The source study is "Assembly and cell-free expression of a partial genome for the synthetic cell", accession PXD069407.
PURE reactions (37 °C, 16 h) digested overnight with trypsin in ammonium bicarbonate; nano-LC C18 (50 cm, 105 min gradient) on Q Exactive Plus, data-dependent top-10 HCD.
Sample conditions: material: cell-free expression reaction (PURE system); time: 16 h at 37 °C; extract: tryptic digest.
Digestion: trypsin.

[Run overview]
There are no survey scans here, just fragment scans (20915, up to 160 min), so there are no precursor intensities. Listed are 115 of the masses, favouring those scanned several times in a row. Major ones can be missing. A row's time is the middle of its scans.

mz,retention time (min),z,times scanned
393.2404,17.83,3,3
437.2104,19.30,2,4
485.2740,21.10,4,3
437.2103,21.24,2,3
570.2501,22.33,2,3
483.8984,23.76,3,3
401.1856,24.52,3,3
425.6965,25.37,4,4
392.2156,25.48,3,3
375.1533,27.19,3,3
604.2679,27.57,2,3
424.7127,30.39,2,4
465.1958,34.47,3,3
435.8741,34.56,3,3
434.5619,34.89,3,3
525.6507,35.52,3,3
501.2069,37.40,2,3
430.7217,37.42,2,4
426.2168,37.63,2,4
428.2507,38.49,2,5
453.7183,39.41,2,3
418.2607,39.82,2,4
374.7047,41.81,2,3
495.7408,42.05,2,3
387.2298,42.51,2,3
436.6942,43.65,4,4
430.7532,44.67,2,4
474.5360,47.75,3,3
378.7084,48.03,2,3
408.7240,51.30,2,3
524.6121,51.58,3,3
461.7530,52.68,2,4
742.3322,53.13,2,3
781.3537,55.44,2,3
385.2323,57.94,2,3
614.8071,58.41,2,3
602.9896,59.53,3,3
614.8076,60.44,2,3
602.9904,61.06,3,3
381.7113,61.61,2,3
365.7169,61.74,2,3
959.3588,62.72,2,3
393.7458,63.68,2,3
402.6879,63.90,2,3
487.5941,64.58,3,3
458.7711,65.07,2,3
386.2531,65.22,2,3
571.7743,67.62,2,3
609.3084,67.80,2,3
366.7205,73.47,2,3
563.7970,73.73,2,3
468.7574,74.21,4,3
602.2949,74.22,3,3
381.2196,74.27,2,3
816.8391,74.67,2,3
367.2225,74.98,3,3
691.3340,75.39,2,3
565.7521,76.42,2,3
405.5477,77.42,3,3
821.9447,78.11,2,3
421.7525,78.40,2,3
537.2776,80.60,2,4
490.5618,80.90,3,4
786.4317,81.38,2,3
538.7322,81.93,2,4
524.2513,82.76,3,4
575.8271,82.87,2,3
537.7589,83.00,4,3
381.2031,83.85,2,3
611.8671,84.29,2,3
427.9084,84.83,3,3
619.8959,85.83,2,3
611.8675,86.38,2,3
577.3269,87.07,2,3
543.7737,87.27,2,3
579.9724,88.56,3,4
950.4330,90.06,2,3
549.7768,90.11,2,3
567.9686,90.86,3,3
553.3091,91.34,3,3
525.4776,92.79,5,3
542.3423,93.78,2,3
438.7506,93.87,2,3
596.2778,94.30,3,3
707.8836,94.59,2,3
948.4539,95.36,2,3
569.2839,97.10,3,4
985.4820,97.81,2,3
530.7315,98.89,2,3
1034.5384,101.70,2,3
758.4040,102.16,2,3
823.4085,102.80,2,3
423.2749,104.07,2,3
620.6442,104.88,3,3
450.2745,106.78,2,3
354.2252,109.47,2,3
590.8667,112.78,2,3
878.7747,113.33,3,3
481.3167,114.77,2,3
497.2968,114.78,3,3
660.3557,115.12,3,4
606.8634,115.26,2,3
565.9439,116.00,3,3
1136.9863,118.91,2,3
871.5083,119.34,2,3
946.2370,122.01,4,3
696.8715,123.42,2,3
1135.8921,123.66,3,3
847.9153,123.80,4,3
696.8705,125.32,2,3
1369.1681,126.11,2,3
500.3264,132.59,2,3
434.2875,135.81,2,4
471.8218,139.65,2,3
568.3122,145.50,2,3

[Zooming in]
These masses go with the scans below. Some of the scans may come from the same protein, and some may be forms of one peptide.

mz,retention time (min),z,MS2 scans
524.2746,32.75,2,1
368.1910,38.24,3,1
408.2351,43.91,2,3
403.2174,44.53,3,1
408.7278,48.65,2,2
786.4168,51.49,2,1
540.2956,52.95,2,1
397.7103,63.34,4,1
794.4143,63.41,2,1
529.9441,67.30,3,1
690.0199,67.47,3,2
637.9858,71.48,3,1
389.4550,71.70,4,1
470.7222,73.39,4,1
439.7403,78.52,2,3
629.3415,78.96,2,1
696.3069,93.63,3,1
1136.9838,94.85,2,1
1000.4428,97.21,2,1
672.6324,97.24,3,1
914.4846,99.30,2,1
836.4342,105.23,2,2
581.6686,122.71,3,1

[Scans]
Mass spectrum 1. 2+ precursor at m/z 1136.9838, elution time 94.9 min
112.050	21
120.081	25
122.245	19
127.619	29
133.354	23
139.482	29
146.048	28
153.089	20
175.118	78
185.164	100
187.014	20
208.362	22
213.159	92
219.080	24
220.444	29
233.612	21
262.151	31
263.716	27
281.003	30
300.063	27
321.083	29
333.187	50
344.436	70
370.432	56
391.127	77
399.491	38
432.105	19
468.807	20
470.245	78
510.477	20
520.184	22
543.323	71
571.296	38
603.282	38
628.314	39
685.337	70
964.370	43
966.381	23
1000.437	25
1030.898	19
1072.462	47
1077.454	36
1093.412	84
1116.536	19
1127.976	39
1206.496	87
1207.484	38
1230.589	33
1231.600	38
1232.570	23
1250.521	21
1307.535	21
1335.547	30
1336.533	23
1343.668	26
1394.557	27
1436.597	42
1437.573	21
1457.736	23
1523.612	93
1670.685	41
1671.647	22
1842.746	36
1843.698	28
Putative peptide: VLSMGDFSTELC(+305.07)GGTHASR
Match confidence: fairly confident, 90%
Explained peaks: 185.16 -> a2 | 1523.61 -> y12 | 213.16 -> b2 | 1206.50 -> y9 | 1093.41 -> y8 | 470.25 -> y4 | 175.12 -> y1 | 391.13 -> internal SMGD | 685.34 -> y7 | 333.19 -> y3 | 1436.60 -> y11 | 1670.69 -> y13 | 628.31 -> y6 | 1127.98 -> precursor-H2O(2+) | 571.30 -> y5 | 603.28 -> b6 | 1842.75 -> y15 | 262.15 -> y2 | 1335.55 -> y10 | 120.08 -> imm(F) | 219.08 -> internal SM | 1030.90 -> y17(2+)

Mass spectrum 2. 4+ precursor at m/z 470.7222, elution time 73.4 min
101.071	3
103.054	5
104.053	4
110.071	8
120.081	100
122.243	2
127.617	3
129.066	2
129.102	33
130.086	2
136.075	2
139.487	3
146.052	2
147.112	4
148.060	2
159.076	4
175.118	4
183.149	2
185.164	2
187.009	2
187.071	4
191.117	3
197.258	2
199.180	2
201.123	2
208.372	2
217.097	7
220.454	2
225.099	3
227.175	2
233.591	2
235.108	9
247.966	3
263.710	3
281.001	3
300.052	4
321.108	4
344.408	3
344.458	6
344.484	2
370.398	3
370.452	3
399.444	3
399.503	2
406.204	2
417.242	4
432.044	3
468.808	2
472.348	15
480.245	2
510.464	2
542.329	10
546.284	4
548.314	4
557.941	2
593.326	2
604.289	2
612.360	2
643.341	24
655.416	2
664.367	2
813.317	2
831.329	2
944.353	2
Putative peptide: unidentified

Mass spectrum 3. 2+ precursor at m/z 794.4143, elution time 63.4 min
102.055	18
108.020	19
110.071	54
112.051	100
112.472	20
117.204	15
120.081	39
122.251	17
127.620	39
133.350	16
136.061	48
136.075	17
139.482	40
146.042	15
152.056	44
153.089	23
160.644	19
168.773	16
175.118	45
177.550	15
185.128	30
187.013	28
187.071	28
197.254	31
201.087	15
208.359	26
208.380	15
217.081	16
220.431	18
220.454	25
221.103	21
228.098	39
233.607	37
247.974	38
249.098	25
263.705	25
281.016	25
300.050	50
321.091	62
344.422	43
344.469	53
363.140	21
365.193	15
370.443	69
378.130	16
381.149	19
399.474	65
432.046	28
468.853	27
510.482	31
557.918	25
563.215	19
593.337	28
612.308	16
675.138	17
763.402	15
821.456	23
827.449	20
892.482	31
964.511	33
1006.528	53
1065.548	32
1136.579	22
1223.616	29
Putative peptide: LNHSATHLM(+15.99)HAALR
Match confidence: fairly confident, 90%
Explained peaks: 110.07 -> imm(H) | 175.12 -> y1 | 964.51 -> y8 | 1065.55 -> y9 | 1223.62 -> y11 | 1136.58 -> y10 | 827.45 -> y7 | 612.31 -> y11(2+) | 365.19 -> b3

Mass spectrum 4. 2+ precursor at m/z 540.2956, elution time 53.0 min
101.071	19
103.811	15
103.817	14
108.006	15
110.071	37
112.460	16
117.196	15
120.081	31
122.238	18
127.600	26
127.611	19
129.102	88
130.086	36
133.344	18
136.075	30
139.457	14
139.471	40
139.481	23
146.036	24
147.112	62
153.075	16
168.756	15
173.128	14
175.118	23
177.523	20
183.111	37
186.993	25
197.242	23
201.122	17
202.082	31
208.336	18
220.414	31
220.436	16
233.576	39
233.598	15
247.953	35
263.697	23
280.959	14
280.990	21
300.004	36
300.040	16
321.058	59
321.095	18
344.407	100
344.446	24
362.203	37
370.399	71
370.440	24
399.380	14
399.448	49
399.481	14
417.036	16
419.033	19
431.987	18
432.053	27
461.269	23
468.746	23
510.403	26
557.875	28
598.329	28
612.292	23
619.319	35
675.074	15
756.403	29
Putative peptide: (-17.03)-QVLGTHVSQK
Match confidence: confident, 99%
Explained peaks: 129.10 -> y1-H2O | 147.11 -> y1 | 362.20 -> y3 | 183.11 -> a2 | 110.07 -> imm(H) | 130.09 -> y1-NH3 | 619.32 -> b6 | 756.40 -> y7 | 598.33 -> y5 | 461.27 -> y4 | 101.07 -> imm(Q)

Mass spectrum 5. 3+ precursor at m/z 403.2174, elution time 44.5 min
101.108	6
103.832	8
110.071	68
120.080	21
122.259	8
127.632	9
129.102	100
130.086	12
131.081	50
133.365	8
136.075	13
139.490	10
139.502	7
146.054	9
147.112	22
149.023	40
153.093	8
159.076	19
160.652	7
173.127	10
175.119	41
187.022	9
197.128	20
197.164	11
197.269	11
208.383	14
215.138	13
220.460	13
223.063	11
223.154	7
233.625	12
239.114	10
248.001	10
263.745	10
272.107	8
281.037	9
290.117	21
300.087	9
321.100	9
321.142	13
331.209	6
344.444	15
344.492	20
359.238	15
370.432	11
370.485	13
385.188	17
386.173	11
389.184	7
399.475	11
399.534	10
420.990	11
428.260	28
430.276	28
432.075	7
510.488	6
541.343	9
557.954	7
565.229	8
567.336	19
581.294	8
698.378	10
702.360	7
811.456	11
Putative peptide: SATHLMHAALR
Match confidence: confident, 99%
Explained peaks: 110.07 -> imm(H) | 131.08 -> a2 | 175.12 -> y1 | 430.28 -> y4 | 159.08 -> b2 | 567.34 -> y5 | 359.24 -> y3 | 811.46 -> y7 | 698.38 -> y6

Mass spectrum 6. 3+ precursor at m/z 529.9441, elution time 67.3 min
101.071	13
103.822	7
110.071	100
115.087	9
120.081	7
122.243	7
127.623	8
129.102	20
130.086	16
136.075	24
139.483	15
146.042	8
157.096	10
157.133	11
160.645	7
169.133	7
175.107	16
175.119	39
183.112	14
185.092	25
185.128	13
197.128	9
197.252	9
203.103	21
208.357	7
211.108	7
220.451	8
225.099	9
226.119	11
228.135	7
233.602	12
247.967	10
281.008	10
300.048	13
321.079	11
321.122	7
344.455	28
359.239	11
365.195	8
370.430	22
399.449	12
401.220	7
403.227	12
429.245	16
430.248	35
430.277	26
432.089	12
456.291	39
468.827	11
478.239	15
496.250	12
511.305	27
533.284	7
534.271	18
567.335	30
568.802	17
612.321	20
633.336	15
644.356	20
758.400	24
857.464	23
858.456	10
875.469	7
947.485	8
Same neutral mass as scan 3, at another charge, but 4 min later. The peaks in common include scan 3's b3, y1 and y11(2+).
Putative peptide: LNHSATHLM(+15.99)HAALR
Match confidence: confident, 99%
Explained peaks: 110.07 -> imm(H) | 175.12 -> y1 | 567.34 -> y5 | 430.28 -> y4 | 612.32 -> y11(2+) | 568.80 -> y10(2+) | 359.24 -> y3 | 365.20 -> b3 | 947.49 -> y8-NH3 | 533.28 -> y9(2+) | 228.14 -> b2 | 211.11 -> b2-NH3
Probable second peptide in the scan: TTVNGMPALR (2+, m/z 530.28): 203.10 -> b2 | 456.29 -> y4 | 644.36 -> y6 | 758.40 -> y7 | 857.46 -> y8

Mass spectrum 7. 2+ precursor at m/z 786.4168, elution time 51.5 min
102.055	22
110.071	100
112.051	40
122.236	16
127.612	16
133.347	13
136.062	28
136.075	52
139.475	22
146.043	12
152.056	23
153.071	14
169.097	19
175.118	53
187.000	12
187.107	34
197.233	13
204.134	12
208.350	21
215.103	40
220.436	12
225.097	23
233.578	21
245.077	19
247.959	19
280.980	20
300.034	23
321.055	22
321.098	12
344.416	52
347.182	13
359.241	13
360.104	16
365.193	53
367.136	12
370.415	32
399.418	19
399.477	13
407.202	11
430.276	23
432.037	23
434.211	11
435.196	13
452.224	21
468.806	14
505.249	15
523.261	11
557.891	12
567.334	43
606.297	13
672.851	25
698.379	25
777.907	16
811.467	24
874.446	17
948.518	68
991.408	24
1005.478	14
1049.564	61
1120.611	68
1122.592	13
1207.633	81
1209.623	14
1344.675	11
Against scan 6, the neutral mass is about 15.99 Da lighter. Shared peaks include scan 6's b3, y1, y3, y4 and y5.
Putative peptide: LNHSATHLMHAALR
Match confidence: confident, 99%
Explained peaks: 110.07 -> imm(H) | 1207.63 -> y11 | 1120.61 -> y10 | 948.52 -> y8 | 1049.56 -> y9 | 175.12 -> y1 | 365.19 -> b3 | 567.33 -> y5 | 698.38 -> y6 | 672.85 -> y12(2+) | 811.47 -> y7 | 225.10 -> internal HS | 430.28 -> y4 | 452.22 -> b4 | 874.45 -> b8 | 777.91 -> precursor-NH3(2+) | 505.25 -> b5-H2O | 1005.48 -> b9 | 435.20 -> b4-NH3 | 606.30 -> b6-H2O | 359.24 -> y3 | 347.18 -> b3-H2O | 523.26 -> b5 | 1344.68 -> y12 | 434.21 -> b4-H2O

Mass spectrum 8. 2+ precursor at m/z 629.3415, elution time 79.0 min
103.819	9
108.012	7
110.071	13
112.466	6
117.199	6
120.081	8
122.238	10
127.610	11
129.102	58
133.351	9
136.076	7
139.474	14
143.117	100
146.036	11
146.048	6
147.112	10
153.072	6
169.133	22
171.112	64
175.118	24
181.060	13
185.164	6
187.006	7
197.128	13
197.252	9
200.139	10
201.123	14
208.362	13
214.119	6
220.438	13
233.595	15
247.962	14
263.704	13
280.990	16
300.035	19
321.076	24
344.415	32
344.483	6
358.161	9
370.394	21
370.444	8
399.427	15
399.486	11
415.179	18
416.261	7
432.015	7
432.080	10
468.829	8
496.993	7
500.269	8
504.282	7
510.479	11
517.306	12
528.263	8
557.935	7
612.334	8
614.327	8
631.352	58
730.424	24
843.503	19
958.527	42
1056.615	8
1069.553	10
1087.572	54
Putative peptide: AVEDLVNTQIR
Match confidence: confident, 99%
Explained peaks: 143.12 -> a2 | 171.11 -> b2 | 631.35 -> y5 | 1087.57 -> y9 | 958.53 -> y8 | 730.42 -> y6 | 175.12 -> y1 | 843.50 -> y7 | 415.18 -> b4 | 517.31 -> y4 | 1069.55 -> y9-H2O | 358.16 -> internal EDL | 528.26 -> b5 | 614.33 -> y5-NH3 | 500.27 -> a5 | 416.26 -> y3 | 214.12 -> internal VN

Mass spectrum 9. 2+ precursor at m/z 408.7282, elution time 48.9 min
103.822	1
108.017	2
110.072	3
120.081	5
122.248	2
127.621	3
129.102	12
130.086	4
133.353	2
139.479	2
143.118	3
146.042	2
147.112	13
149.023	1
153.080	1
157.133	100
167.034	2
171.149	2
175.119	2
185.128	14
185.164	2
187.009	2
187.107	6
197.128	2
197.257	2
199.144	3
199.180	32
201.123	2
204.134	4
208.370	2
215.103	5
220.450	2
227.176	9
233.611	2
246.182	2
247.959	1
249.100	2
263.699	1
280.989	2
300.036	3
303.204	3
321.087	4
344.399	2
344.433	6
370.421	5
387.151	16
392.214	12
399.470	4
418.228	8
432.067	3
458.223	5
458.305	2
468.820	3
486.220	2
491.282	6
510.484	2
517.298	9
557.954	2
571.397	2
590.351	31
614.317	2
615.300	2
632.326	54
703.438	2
Putative peptide: AIDVN(+0.98)GVK
Match confidence: confident, 99%
Explained peaks: 157.13 -> a2 | 632.33 -> y6 | 387.15 -> internal DVN(+0.98)G | 185.13 -> b2 | 147.11 -> y1 | 129.10 -> y1-H2O | 517.30 -> y5 | 418.23 -> y4 | 187.11 -> internal DV-CO | 215.10 -> internal DV | 130.09 -> y1-NH3 | 303.20 -> y3 | 614.32 -> y6-H2O | 246.18 -> y2 | 615.30 -> y6-NH3

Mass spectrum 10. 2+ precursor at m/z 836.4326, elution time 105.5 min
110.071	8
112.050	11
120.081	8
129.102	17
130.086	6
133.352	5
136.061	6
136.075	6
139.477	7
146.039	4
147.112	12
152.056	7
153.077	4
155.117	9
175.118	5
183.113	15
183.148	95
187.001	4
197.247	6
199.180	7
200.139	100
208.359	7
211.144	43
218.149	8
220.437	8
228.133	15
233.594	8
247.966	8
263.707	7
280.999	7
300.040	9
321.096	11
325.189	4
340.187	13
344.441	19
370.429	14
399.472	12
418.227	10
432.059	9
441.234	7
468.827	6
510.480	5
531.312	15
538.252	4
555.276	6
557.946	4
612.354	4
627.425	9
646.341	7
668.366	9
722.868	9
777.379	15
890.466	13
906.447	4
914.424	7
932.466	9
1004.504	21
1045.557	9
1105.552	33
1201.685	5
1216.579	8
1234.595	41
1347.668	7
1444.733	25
Putative peptide: NLPIETNIMDLEAAK
Match confidence: confident, 99%
Explained peaks: 200.14 -> a2 | 183.15 -> internal LP-CO | 211.14 -> internal LP | 1234.60 -> y11 | 1105.55 -> y10 | 1444.73 -> y13 | 1004.50 -> y9 | 129.10 -> y1-H2O | 777.38 -> y7 | 228.13 -> b2 | 531.31 -> y5 | 340.19 -> internal PIE | 890.47 -> y8 | 147.11 -> y1 | 418.23 -> y4 | 722.87 -> y13(2+) | 668.37 -> b6 | 218.15 -> y2 | 1216.58 -> y11-H2O | 1347.67 -> y12 | 646.34 -> y6 | 441.23 -> internal PIET | 555.28 -> internal PIETN | 130.09 -> y1-NH3 | 325.19 -> b3

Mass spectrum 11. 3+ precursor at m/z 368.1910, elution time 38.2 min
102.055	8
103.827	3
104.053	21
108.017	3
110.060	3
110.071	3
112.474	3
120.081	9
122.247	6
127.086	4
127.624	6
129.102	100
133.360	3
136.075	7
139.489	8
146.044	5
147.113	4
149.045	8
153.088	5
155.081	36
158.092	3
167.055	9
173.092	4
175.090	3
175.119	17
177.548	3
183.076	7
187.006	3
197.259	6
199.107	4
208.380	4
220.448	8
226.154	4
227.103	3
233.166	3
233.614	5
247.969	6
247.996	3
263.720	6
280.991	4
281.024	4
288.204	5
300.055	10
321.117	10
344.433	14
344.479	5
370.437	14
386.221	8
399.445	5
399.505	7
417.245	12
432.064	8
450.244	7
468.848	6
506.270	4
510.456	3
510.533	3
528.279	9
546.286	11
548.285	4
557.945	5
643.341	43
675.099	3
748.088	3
Putative peptide: EAMKPEEIR
Match confidence: confident, 99%
Explained peaks: 643.34 -> y5 | 104.05 -> imm(M) | 175.12 -> y1 | 417.25 -> y3 | 546.29 -> y4 | 528.28 -> y4-H2O | 102.06 -> a1 | 386.22 -> y6(2+) | 183.08 -> b2-H2O | 288.20 -> y2 | 173.09 -> a2 | 158.09 -> y1-NH3

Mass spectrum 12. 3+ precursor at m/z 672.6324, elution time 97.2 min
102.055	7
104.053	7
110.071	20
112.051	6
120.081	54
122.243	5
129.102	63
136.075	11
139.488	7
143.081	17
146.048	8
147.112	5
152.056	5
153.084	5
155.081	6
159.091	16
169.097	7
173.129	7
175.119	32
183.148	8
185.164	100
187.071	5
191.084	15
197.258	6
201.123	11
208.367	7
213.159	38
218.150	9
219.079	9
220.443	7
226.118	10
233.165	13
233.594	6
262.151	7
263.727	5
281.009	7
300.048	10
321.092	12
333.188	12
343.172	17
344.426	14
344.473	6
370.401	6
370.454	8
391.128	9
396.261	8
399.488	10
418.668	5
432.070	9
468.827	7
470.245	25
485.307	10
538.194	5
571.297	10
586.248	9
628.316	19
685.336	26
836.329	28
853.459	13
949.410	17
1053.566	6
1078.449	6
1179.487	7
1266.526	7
Against scan 1, the neutral mass is about 257.08 Da lighter. Shared peaks include that scan's b2, y1, y2, y3, y4, y5, y6 and y7. Shifted by that mass: scan 1's y8 to 836.33, y9 to 949.41, y10 to 1078.45, y12 to 1266.53.
Putative peptide: VLSMGDFSTELC(+47.98)GGTHASR
Match confidence: fairly confident, 90%
Explained peaks: 185.16 -> a2 | 120.08 -> imm(F) | 213.16 -> b2 | 175.12 -> y1 | 836.33 -> y8 | 685.34 -> y7 | 470.25 -> y4 | 110.07 -> imm(H) | 628.32 -> y6 | 949.41 -> y9 | 343.17 -> y7(2+) | 191.08 -> internal SM-CO | 333.19 -> y3 | 201.12 -> internal LS | 571.30 -> y5 | 391.13 -> internal SMGD | 219.08 -> internal SM | 262.15 -> y2 | 104.05 -> imm(M) | 1179.49 -> y11 | 173.13 -> internal LS-CO | 1266.53 -> y12 | 102.06 -> imm(E) | 1078.45 -> y10 | 418.67 -> y8(2+)

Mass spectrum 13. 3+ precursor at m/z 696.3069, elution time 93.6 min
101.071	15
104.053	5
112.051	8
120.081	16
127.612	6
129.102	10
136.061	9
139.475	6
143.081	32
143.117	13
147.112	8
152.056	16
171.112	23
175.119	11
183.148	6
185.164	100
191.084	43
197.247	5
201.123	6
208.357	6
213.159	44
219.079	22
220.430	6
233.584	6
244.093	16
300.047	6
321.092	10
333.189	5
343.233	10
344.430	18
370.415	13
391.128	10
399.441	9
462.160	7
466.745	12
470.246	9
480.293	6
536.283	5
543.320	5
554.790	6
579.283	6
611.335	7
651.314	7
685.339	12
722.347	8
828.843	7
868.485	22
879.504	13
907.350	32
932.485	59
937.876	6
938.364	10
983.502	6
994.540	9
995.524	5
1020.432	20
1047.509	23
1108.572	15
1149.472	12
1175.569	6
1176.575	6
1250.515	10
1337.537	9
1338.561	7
Compared with scan 12, the neutral mass is about 71.02 Da heavier. The peaks in common include scan 12's b2, y1, y3, y4 and y7. Moved by the same mass: that scan's y8 to 907.35, y9 to 1020.43, y10 to 1149.47, y11 to 1250.52, y12 to 1337.54.
Putative peptide: VLSMGDFSTELC(+119.00)GGTHASR
Match confidence: fairly confident, 90%
Explained peaks: 185.16 -> a2 | 213.16 -> b2 | 907.35 -> y8 | 1020.43 -> y9 | 120.08 -> imm(F) | 685.34 -> y7 | 1149.47 -> y10 | 175.12 -> y1 | 391.13 -> internal SMGD | 1250.52 -> y11 | 470.25 -> y4 | 1337.54 -> y12 | 828.84 -> y15(2+) | 937.88 -> y17(2+) | 104.05 -> imm(M) | 333.19 -> y3

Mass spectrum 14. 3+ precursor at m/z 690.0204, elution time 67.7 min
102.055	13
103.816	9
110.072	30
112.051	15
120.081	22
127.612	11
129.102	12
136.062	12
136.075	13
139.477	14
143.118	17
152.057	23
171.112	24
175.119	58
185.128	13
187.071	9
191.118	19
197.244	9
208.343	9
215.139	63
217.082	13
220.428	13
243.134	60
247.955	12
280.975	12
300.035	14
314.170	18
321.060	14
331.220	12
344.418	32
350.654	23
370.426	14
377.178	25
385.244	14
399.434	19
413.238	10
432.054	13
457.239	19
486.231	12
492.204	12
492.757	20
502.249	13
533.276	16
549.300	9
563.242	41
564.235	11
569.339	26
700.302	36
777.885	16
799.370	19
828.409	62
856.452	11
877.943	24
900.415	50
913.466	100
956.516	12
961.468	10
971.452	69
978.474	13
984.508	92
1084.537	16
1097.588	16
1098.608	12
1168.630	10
Putative peptide: RIEAVTGEGAIATVHADSDR
Match confidence: confident, 99%
Explained peaks: 913.47 -> b9 | 984.51 -> b10 | 971.45 -> y9 | 215.14 -> internal IE-CO | 243.13 -> internal IE | 175.12 -> y1 | 900.42 -> y8 | 563.24 -> y5 | 700.30 -> y6 | 110.07 -> imm(H) | 569.34 -> b5 | 377.18 -> y3 | 171.11 -> internal AV | 350.65 -> y6(2+) | 492.76 -> b10(2+) | 799.37 -> y7 | 191.12 -> b3-H2O(2+) | 457.24 -> b9(2+) | 314.17 -> internal IEA | 143.12 -> internal AV-CO | 1097.59 -> b11 | 1084.54 -> y10 | 385.24 -> internal IATV | 102.06 -> imm(E) | 185.13 -> internal AI | 492.20 -> y4 | 486.23 -> y9(2+) | 956.52 -> a10 | 856.45 -> b8 | 1168.63 -> b12 | 413.24 -> internal IEAV | 187.07 -> internal GE | 549.30 -> b11(2+)

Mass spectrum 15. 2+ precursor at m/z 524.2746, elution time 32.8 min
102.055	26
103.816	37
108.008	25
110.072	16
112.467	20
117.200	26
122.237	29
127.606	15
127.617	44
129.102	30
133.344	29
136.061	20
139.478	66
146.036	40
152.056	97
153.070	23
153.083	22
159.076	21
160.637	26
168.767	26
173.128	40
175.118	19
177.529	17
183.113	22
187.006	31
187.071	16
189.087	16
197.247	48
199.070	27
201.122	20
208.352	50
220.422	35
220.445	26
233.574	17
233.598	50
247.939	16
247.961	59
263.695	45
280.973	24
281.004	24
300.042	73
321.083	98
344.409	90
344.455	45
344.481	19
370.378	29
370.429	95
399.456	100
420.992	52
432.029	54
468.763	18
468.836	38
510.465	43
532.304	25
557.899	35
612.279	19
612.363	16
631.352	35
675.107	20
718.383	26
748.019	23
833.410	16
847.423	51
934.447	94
Putative peptide: ISESGTAAGVR
Match confidence: fairly confident, 85%
Explained peaks: 934.45 -> y10 | 847.42 -> y9 | 173.13 -> a2 | 631.35 -> y7 | 102.06 -> imm(E) | 718.38 -> y8 | 183.11 -> b2-H2O | 201.12 -> b2 | 175.12 -> y1

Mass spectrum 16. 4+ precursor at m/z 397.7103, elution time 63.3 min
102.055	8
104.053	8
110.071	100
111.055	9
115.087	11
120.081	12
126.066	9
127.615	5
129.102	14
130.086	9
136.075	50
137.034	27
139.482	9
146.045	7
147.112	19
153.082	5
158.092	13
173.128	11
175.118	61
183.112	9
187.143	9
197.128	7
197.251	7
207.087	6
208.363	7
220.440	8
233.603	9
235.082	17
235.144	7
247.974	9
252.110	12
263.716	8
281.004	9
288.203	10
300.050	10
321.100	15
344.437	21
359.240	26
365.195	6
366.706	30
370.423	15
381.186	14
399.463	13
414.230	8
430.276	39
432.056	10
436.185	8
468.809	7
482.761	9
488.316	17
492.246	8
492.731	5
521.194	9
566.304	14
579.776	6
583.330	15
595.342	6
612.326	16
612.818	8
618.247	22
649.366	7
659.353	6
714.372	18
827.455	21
The same neutral mass as scan 6, in a different charge state, but 4 min earlier. A modification may sit on another residue here, which would move the fragments between the two sites. Shared peaks include that scan's b3, y1, y3, y4 and y11(2+).
Putative peptide: LNHSATHLMH(+15.99)AALR
Match confidence: tentative, 50%
Could also be: LNHSATHLM(+15.99)HAALR [tentative, 45%]
Explained peaks for the leading candidate: 110.07 -> imm(H) | 175.12 -> y1 | 430.28 -> y4 | 359.24 -> y3 | 827.46 -> y7 | 714.37 -> y6 | 612.33 -> y11(2+) | 583.33 -> y5 | 381.19 -> b7(2+) | 566.30 -> y5-NH3 | 158.09 -> y1-NH3 | 252.11 -> internal NH | 288.20 -> y2 | 482.76 -> y8(2+) | 414.23 -> y7(2+) | 104.05 -> imm(M) | 492.25 -> y13(3+) | 579.78 -> b10(2+) | 365.20 -> b3

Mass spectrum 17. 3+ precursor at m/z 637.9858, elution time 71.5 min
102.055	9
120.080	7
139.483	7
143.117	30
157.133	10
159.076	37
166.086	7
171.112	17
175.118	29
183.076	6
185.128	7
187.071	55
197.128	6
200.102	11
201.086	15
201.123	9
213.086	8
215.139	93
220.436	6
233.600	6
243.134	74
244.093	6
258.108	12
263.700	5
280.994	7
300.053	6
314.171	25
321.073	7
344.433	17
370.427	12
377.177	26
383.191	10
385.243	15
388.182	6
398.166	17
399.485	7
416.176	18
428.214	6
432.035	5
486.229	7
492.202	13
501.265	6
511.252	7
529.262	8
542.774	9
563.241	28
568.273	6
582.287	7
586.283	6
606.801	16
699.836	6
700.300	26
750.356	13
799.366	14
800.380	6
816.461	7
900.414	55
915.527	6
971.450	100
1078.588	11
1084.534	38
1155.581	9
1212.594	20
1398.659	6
Compared with scan 14, this peptide measures about 156.10 Da lighter. Shared peaks include scan 14's y4, y5, y6, y7, y8, y9, y9(2+) and y10.
Putative peptide: IEAVTGEGAIATVHADSDR
Match confidence: confident, 99%
Explained peaks: 971.45 -> y9 | 215.14 -> a2 | 243.13 -> b2 | 187.07 -> internal GE | 900.41 -> y8 | 1084.53 -> y10 | 159.08 -> internal TG | 143.12 -> internal AV-CO | 175.12 -> y1 | 563.24 -> y5 | 700.30 -> y6 | 377.18 -> y3 | 314.17 -> b3 | 1212.59 -> y12 | 171.11 -> internal AV | 606.80 -> y12(2+) | 385.24 -> internal IATV | 201.09 -> internal EA | 799.37 -> y7 | 750.36 -> y15(2+) | 492.20 -> y4 | 258.11 -> internal EGA | 157.13 -> internal AI-CO | 1155.58 -> y11 | 201.12 -> internal VT | 102.06 -> imm(E) | 542.77 -> y10(2+) | 185.13 -> internal AI | 486.23 -> y9(2+) | 183.08 -> internal EA-H2O | 699.84 -> y14(2+) | 1398.66 -> y14 | 244.09 -> internal GEG

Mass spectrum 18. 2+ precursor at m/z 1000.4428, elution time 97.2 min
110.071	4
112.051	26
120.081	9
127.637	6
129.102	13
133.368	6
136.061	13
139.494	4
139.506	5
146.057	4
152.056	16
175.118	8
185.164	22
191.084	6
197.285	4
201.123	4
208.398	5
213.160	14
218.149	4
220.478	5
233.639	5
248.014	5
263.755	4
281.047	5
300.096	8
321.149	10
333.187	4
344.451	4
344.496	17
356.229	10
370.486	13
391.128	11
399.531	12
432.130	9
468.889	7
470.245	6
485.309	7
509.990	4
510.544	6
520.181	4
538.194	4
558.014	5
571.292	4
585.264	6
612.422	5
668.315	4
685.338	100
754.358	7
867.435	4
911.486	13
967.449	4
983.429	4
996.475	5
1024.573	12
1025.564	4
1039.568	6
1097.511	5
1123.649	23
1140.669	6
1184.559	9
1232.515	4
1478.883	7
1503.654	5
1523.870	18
Putative peptide: VLSMGDFSTELC(+31.99)GGTHASR
Match confidence: doubtful, 35%
Explained peaks: 685.34 -> y7 | 185.16 -> a2 | 213.16 -> b2 | 391.13 -> internal SMGD | 120.08 -> imm(F) | 175.12 -> y1 | 470.25 -> y4 | 585.26 -> b6-H2O | 571.29 -> y5 | 668.32 -> y7-NH3 | 333.19 -> y3 | 110.07 -> imm(H)

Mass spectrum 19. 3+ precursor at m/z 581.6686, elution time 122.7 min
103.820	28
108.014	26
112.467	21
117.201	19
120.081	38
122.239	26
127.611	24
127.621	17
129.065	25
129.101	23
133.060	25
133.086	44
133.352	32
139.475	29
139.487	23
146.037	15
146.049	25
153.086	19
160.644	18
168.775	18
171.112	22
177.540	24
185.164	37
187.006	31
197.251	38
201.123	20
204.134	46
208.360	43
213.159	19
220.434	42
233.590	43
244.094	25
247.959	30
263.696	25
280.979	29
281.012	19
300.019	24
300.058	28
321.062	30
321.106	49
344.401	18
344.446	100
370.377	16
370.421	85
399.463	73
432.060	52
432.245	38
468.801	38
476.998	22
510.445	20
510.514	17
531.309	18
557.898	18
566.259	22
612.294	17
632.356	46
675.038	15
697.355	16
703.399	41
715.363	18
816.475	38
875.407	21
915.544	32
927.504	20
Putative peptide: N(+0.98)QLGSTIIVLATVVEGK
Match confidence: fairly confident, 85%
Could also be: NQ(+0.98)LGSTIIVLATVVEGK [doubtful, 10%]
Explained peaks for the leading candidate: 204.13 -> y2 | 632.36 -> y6 | 703.40 -> y7 | 432.25 -> y4 | 816.48 -> y8 | 915.54 -> y9 | 244.09 -> b2 | 129.10 -> y1-H2O | 927.50 -> b9 | 531.31 -> y5 | 715.36 -> b7 | 697.36 -> b7-H2O

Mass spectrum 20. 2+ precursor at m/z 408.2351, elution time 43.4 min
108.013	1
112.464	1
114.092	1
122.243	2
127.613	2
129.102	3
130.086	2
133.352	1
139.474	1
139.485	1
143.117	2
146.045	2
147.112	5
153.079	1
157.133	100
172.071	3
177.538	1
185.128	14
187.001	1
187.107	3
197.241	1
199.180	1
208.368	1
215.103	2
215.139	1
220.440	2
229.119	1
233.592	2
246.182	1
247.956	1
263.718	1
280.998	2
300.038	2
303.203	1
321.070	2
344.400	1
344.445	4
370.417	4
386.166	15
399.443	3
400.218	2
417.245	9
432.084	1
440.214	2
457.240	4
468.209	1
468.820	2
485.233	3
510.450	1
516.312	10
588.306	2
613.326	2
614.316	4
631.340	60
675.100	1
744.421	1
Against scan 9, the neutral mass is about 0.99 Da lighter. Shared peaks include that scan's b2, y1, y2 and y3. Moved by the same mass: scan 9's y4 to 417.25, y5 to 516.31, y6 to 631.34.
Putative peptide: AIDVNGVK
Match confidence: confident, 99%
Explained peaks: 157.13 -> a2 | 631.34 -> y6 | 386.17 -> internal DVNG | 185.13 -> b2 | 516.31 -> y5 | 417.25 -> y4 | 147.11 -> y1 | 614.32 -> y6-NH3 | 172.07 -> internal NG | 187.11 -> internal DV-CO | 129.10 -> y1-H2O | 400.22 -> y4-NH3 | 613.33 -> y6-H2O | 130.09 -> y1-NH3 | 215.10 -> internal DV | 229.12 -> internal ID | 303.20 -> y3 | 246.18 -> y2 | 744.42 -> y7

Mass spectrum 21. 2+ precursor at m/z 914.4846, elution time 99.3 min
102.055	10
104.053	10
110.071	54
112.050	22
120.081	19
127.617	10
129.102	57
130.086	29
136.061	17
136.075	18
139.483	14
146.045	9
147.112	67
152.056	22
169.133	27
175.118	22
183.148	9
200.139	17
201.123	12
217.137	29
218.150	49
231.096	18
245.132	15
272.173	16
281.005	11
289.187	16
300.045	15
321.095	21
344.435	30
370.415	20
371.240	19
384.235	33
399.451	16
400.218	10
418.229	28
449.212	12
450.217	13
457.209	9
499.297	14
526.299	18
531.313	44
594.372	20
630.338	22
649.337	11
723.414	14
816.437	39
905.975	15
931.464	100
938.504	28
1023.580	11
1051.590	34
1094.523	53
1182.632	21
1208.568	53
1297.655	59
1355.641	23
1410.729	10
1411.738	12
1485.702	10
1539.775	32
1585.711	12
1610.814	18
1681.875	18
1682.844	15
Against scan 10, this peptide measures about 156.10 Da heavier. The peaks in common include scan 10's y1, y2, y4 and y5. Shifted by that mass: scan 10's b2 to 384.24 (b3 here).
Putative peptide: RNLPIETNIMDLEAAK
Match confidence: confident, 99%
Explained peaks: 147.11 -> y1 | 1297.66 -> b11 | 129.10 -> y1-H2O | 218.15 -> y2 | 531.31 -> y5 | 1051.59 -> b9 | 384.24 -> b3 | 1539.78 -> b13 | 130.09 -> y1-NH3 | 418.23 -> y4 | 938.50 -> b8 | 1182.63 -> b10 | 594.37 -> b5 | 1610.81 -> b14 | 526.30 -> b9(2+) | 200.14 -> y2-H2O | 289.19 -> y3 | 905.98 -> precursor-NH3(2+) | 723.41 -> b6 | 201.12 -> y2-NH3 | 1411.74 -> b12 iso1 | 649.34 -> b11(2+) | 1410.73 -> b12 | 104.05 -> imm(M) | 400.22 -> y4-H2O | 102.06 -> imm(E)

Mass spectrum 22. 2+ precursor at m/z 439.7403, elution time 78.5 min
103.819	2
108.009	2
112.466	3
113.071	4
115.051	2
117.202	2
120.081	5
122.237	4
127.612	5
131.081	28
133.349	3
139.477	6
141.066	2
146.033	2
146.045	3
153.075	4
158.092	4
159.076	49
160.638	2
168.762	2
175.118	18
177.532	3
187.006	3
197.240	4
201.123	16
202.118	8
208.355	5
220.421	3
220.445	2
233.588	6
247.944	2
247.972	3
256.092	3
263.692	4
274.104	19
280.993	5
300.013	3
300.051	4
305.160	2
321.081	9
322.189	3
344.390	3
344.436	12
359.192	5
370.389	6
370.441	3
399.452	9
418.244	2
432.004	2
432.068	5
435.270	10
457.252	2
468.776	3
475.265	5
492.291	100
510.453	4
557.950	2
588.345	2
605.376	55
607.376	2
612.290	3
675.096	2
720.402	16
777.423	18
Putative peptide: TGDIGLFR
Match confidence: confident, 99%
Explained peaks: 492.29 -> y4 | 605.38 -> y5 | 159.08 -> b2 | 131.08 -> a2 | 274.10 -> b3 | 175.12 -> y1 | 777.42 -> y7 | 720.40 -> y6 | 435.27 -> y3 | 475.27 -> y4-NH3 | 120.08 -> imm(F) | 158.09 -> y1-NH3 | 322.19 -> y2 | 256.09 -> b3-H2O | 141.07 -> b2-H2O | 418.24 -> y3-NH3 | 305.16 -> y2-NH3 | 588.35 -> y5-NH3

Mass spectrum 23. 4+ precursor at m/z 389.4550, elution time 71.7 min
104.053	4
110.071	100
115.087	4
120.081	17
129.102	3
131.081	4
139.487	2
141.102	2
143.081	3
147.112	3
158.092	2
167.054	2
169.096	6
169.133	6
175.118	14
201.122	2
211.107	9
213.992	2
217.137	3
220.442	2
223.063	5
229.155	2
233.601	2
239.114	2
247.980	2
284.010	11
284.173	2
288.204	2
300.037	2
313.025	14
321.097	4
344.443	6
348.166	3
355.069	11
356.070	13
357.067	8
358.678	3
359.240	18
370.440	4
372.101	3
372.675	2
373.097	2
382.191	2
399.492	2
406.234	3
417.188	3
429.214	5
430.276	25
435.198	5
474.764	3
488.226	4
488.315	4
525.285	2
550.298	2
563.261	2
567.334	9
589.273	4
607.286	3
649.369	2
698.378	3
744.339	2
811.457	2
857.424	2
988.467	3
Against scan 7, the neutral mass is about 17.03 Da lighter. Shared peaks include scan 7's y1, y3, y4, y5, y6 and y7. Shifted by that mass: that scan's b3 to 348.17, b4 to 435.20, b8 to 857.42, b9 to 988.47.
Putative peptide: LN(-17.03)HSATHLMHAALR
Match confidence: leaning, 70%
Explained peaks: 110.07 -> imm(H) | 430.28 -> y4 | 359.24 -> y3 | 175.12 -> y1 | 567.33 -> y5 | 211.11 -> b2 | 435.20 -> b4 | 429.21 -> b8(2+) | 104.05 -> imm(M) | 589.27 -> b6-H2O | 115.09 -> internal AA-CO | 488.23 -> b5-H2O | 348.17 -> b3 | 406.23 -> y7(2+) | 417.19 -> b4-H2O | 698.38 -> y6 | 988.47 -> b9 | 607.29 -> b6 | 143.08 -> internal AA | 474.76 -> y8(2+) | 744.34 -> b7 | 811.46 -> y7 | 158.09 -> y1-NH3 | 372.68 -> b7(2+) | 857.42 -> b8 | 239.11 -> internal TH | 288.20 -> y2 | 382.19 -> internal HLM | 284.17 -> y5(2+) | 563.26 -> b10(2+) | 525.29 -> y9(2+)

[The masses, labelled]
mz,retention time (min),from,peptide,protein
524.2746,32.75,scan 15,ISESGTAAGVR,alaS
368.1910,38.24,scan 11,EAMKPEEIR,alaS
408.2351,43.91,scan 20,AIDVNGVK,alaS
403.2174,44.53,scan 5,SATHLMHAALR,alaS
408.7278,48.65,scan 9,AIDVN(+0.98)GVK,alaS
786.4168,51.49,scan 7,LNHSATHLMHAALR,alaS
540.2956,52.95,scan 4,(-17.03)-QVLGTHVSQK,alaS
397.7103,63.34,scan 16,LNHSATHLMH(+15.99)AALR (site uncertain),alaS
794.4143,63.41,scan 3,LNHSATHLM(+15.99)HAALR,alaS
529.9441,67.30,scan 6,LNHSATHLM(+15.99)HAALR,alaS
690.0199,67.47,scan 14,RIEAVTGEGAIATVHADSDR,alaS
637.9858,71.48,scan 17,IEAVTGEGAIATVHADSDR,alaS
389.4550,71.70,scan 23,LN(-17.03)HSATHLMHAALR (uncertain),"alaS, if the peptide is right"
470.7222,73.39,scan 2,no label,-
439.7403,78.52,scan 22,TGDIGLFR,alaS
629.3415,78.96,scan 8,AVEDLVNTQIR,alaS
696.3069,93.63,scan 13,VLSMGDFSTELC(+119.00)GGTHASR,alaS
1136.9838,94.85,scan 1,VLSMGDFSTELC(+305.07)GGTHASR,alaS
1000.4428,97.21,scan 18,VLSMGDFSTELC(+31.99)GGTHASR (only a guess),"alaS, if the peptide is right"
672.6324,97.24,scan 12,VLSMGDFSTELC(+47.98)GGTHASR,alaS
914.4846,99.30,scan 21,RNLPIETNIMDLEAAK,alaS
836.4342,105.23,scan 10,NLPIETNIMDLEAAK,alaS
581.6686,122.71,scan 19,N(+0.98)QLGSTIIVLATVVEGK (site uncertain),alaS

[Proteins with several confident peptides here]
- Scans 1, 3, 4, 5, 6, 7, 8, 9, 10, 11, 12, 13, 14, 15, 16, 17, 19, 20, 21 and 22: 14 peptides of Alanine--tRNA ligase (alaS, P00957, Escherichia coli). These scans cover residues 562-585, 602-637, 655-681, 683-713, 765-772 and 795-811 of its 876 residues. Scans 18 and 23 may belong here too.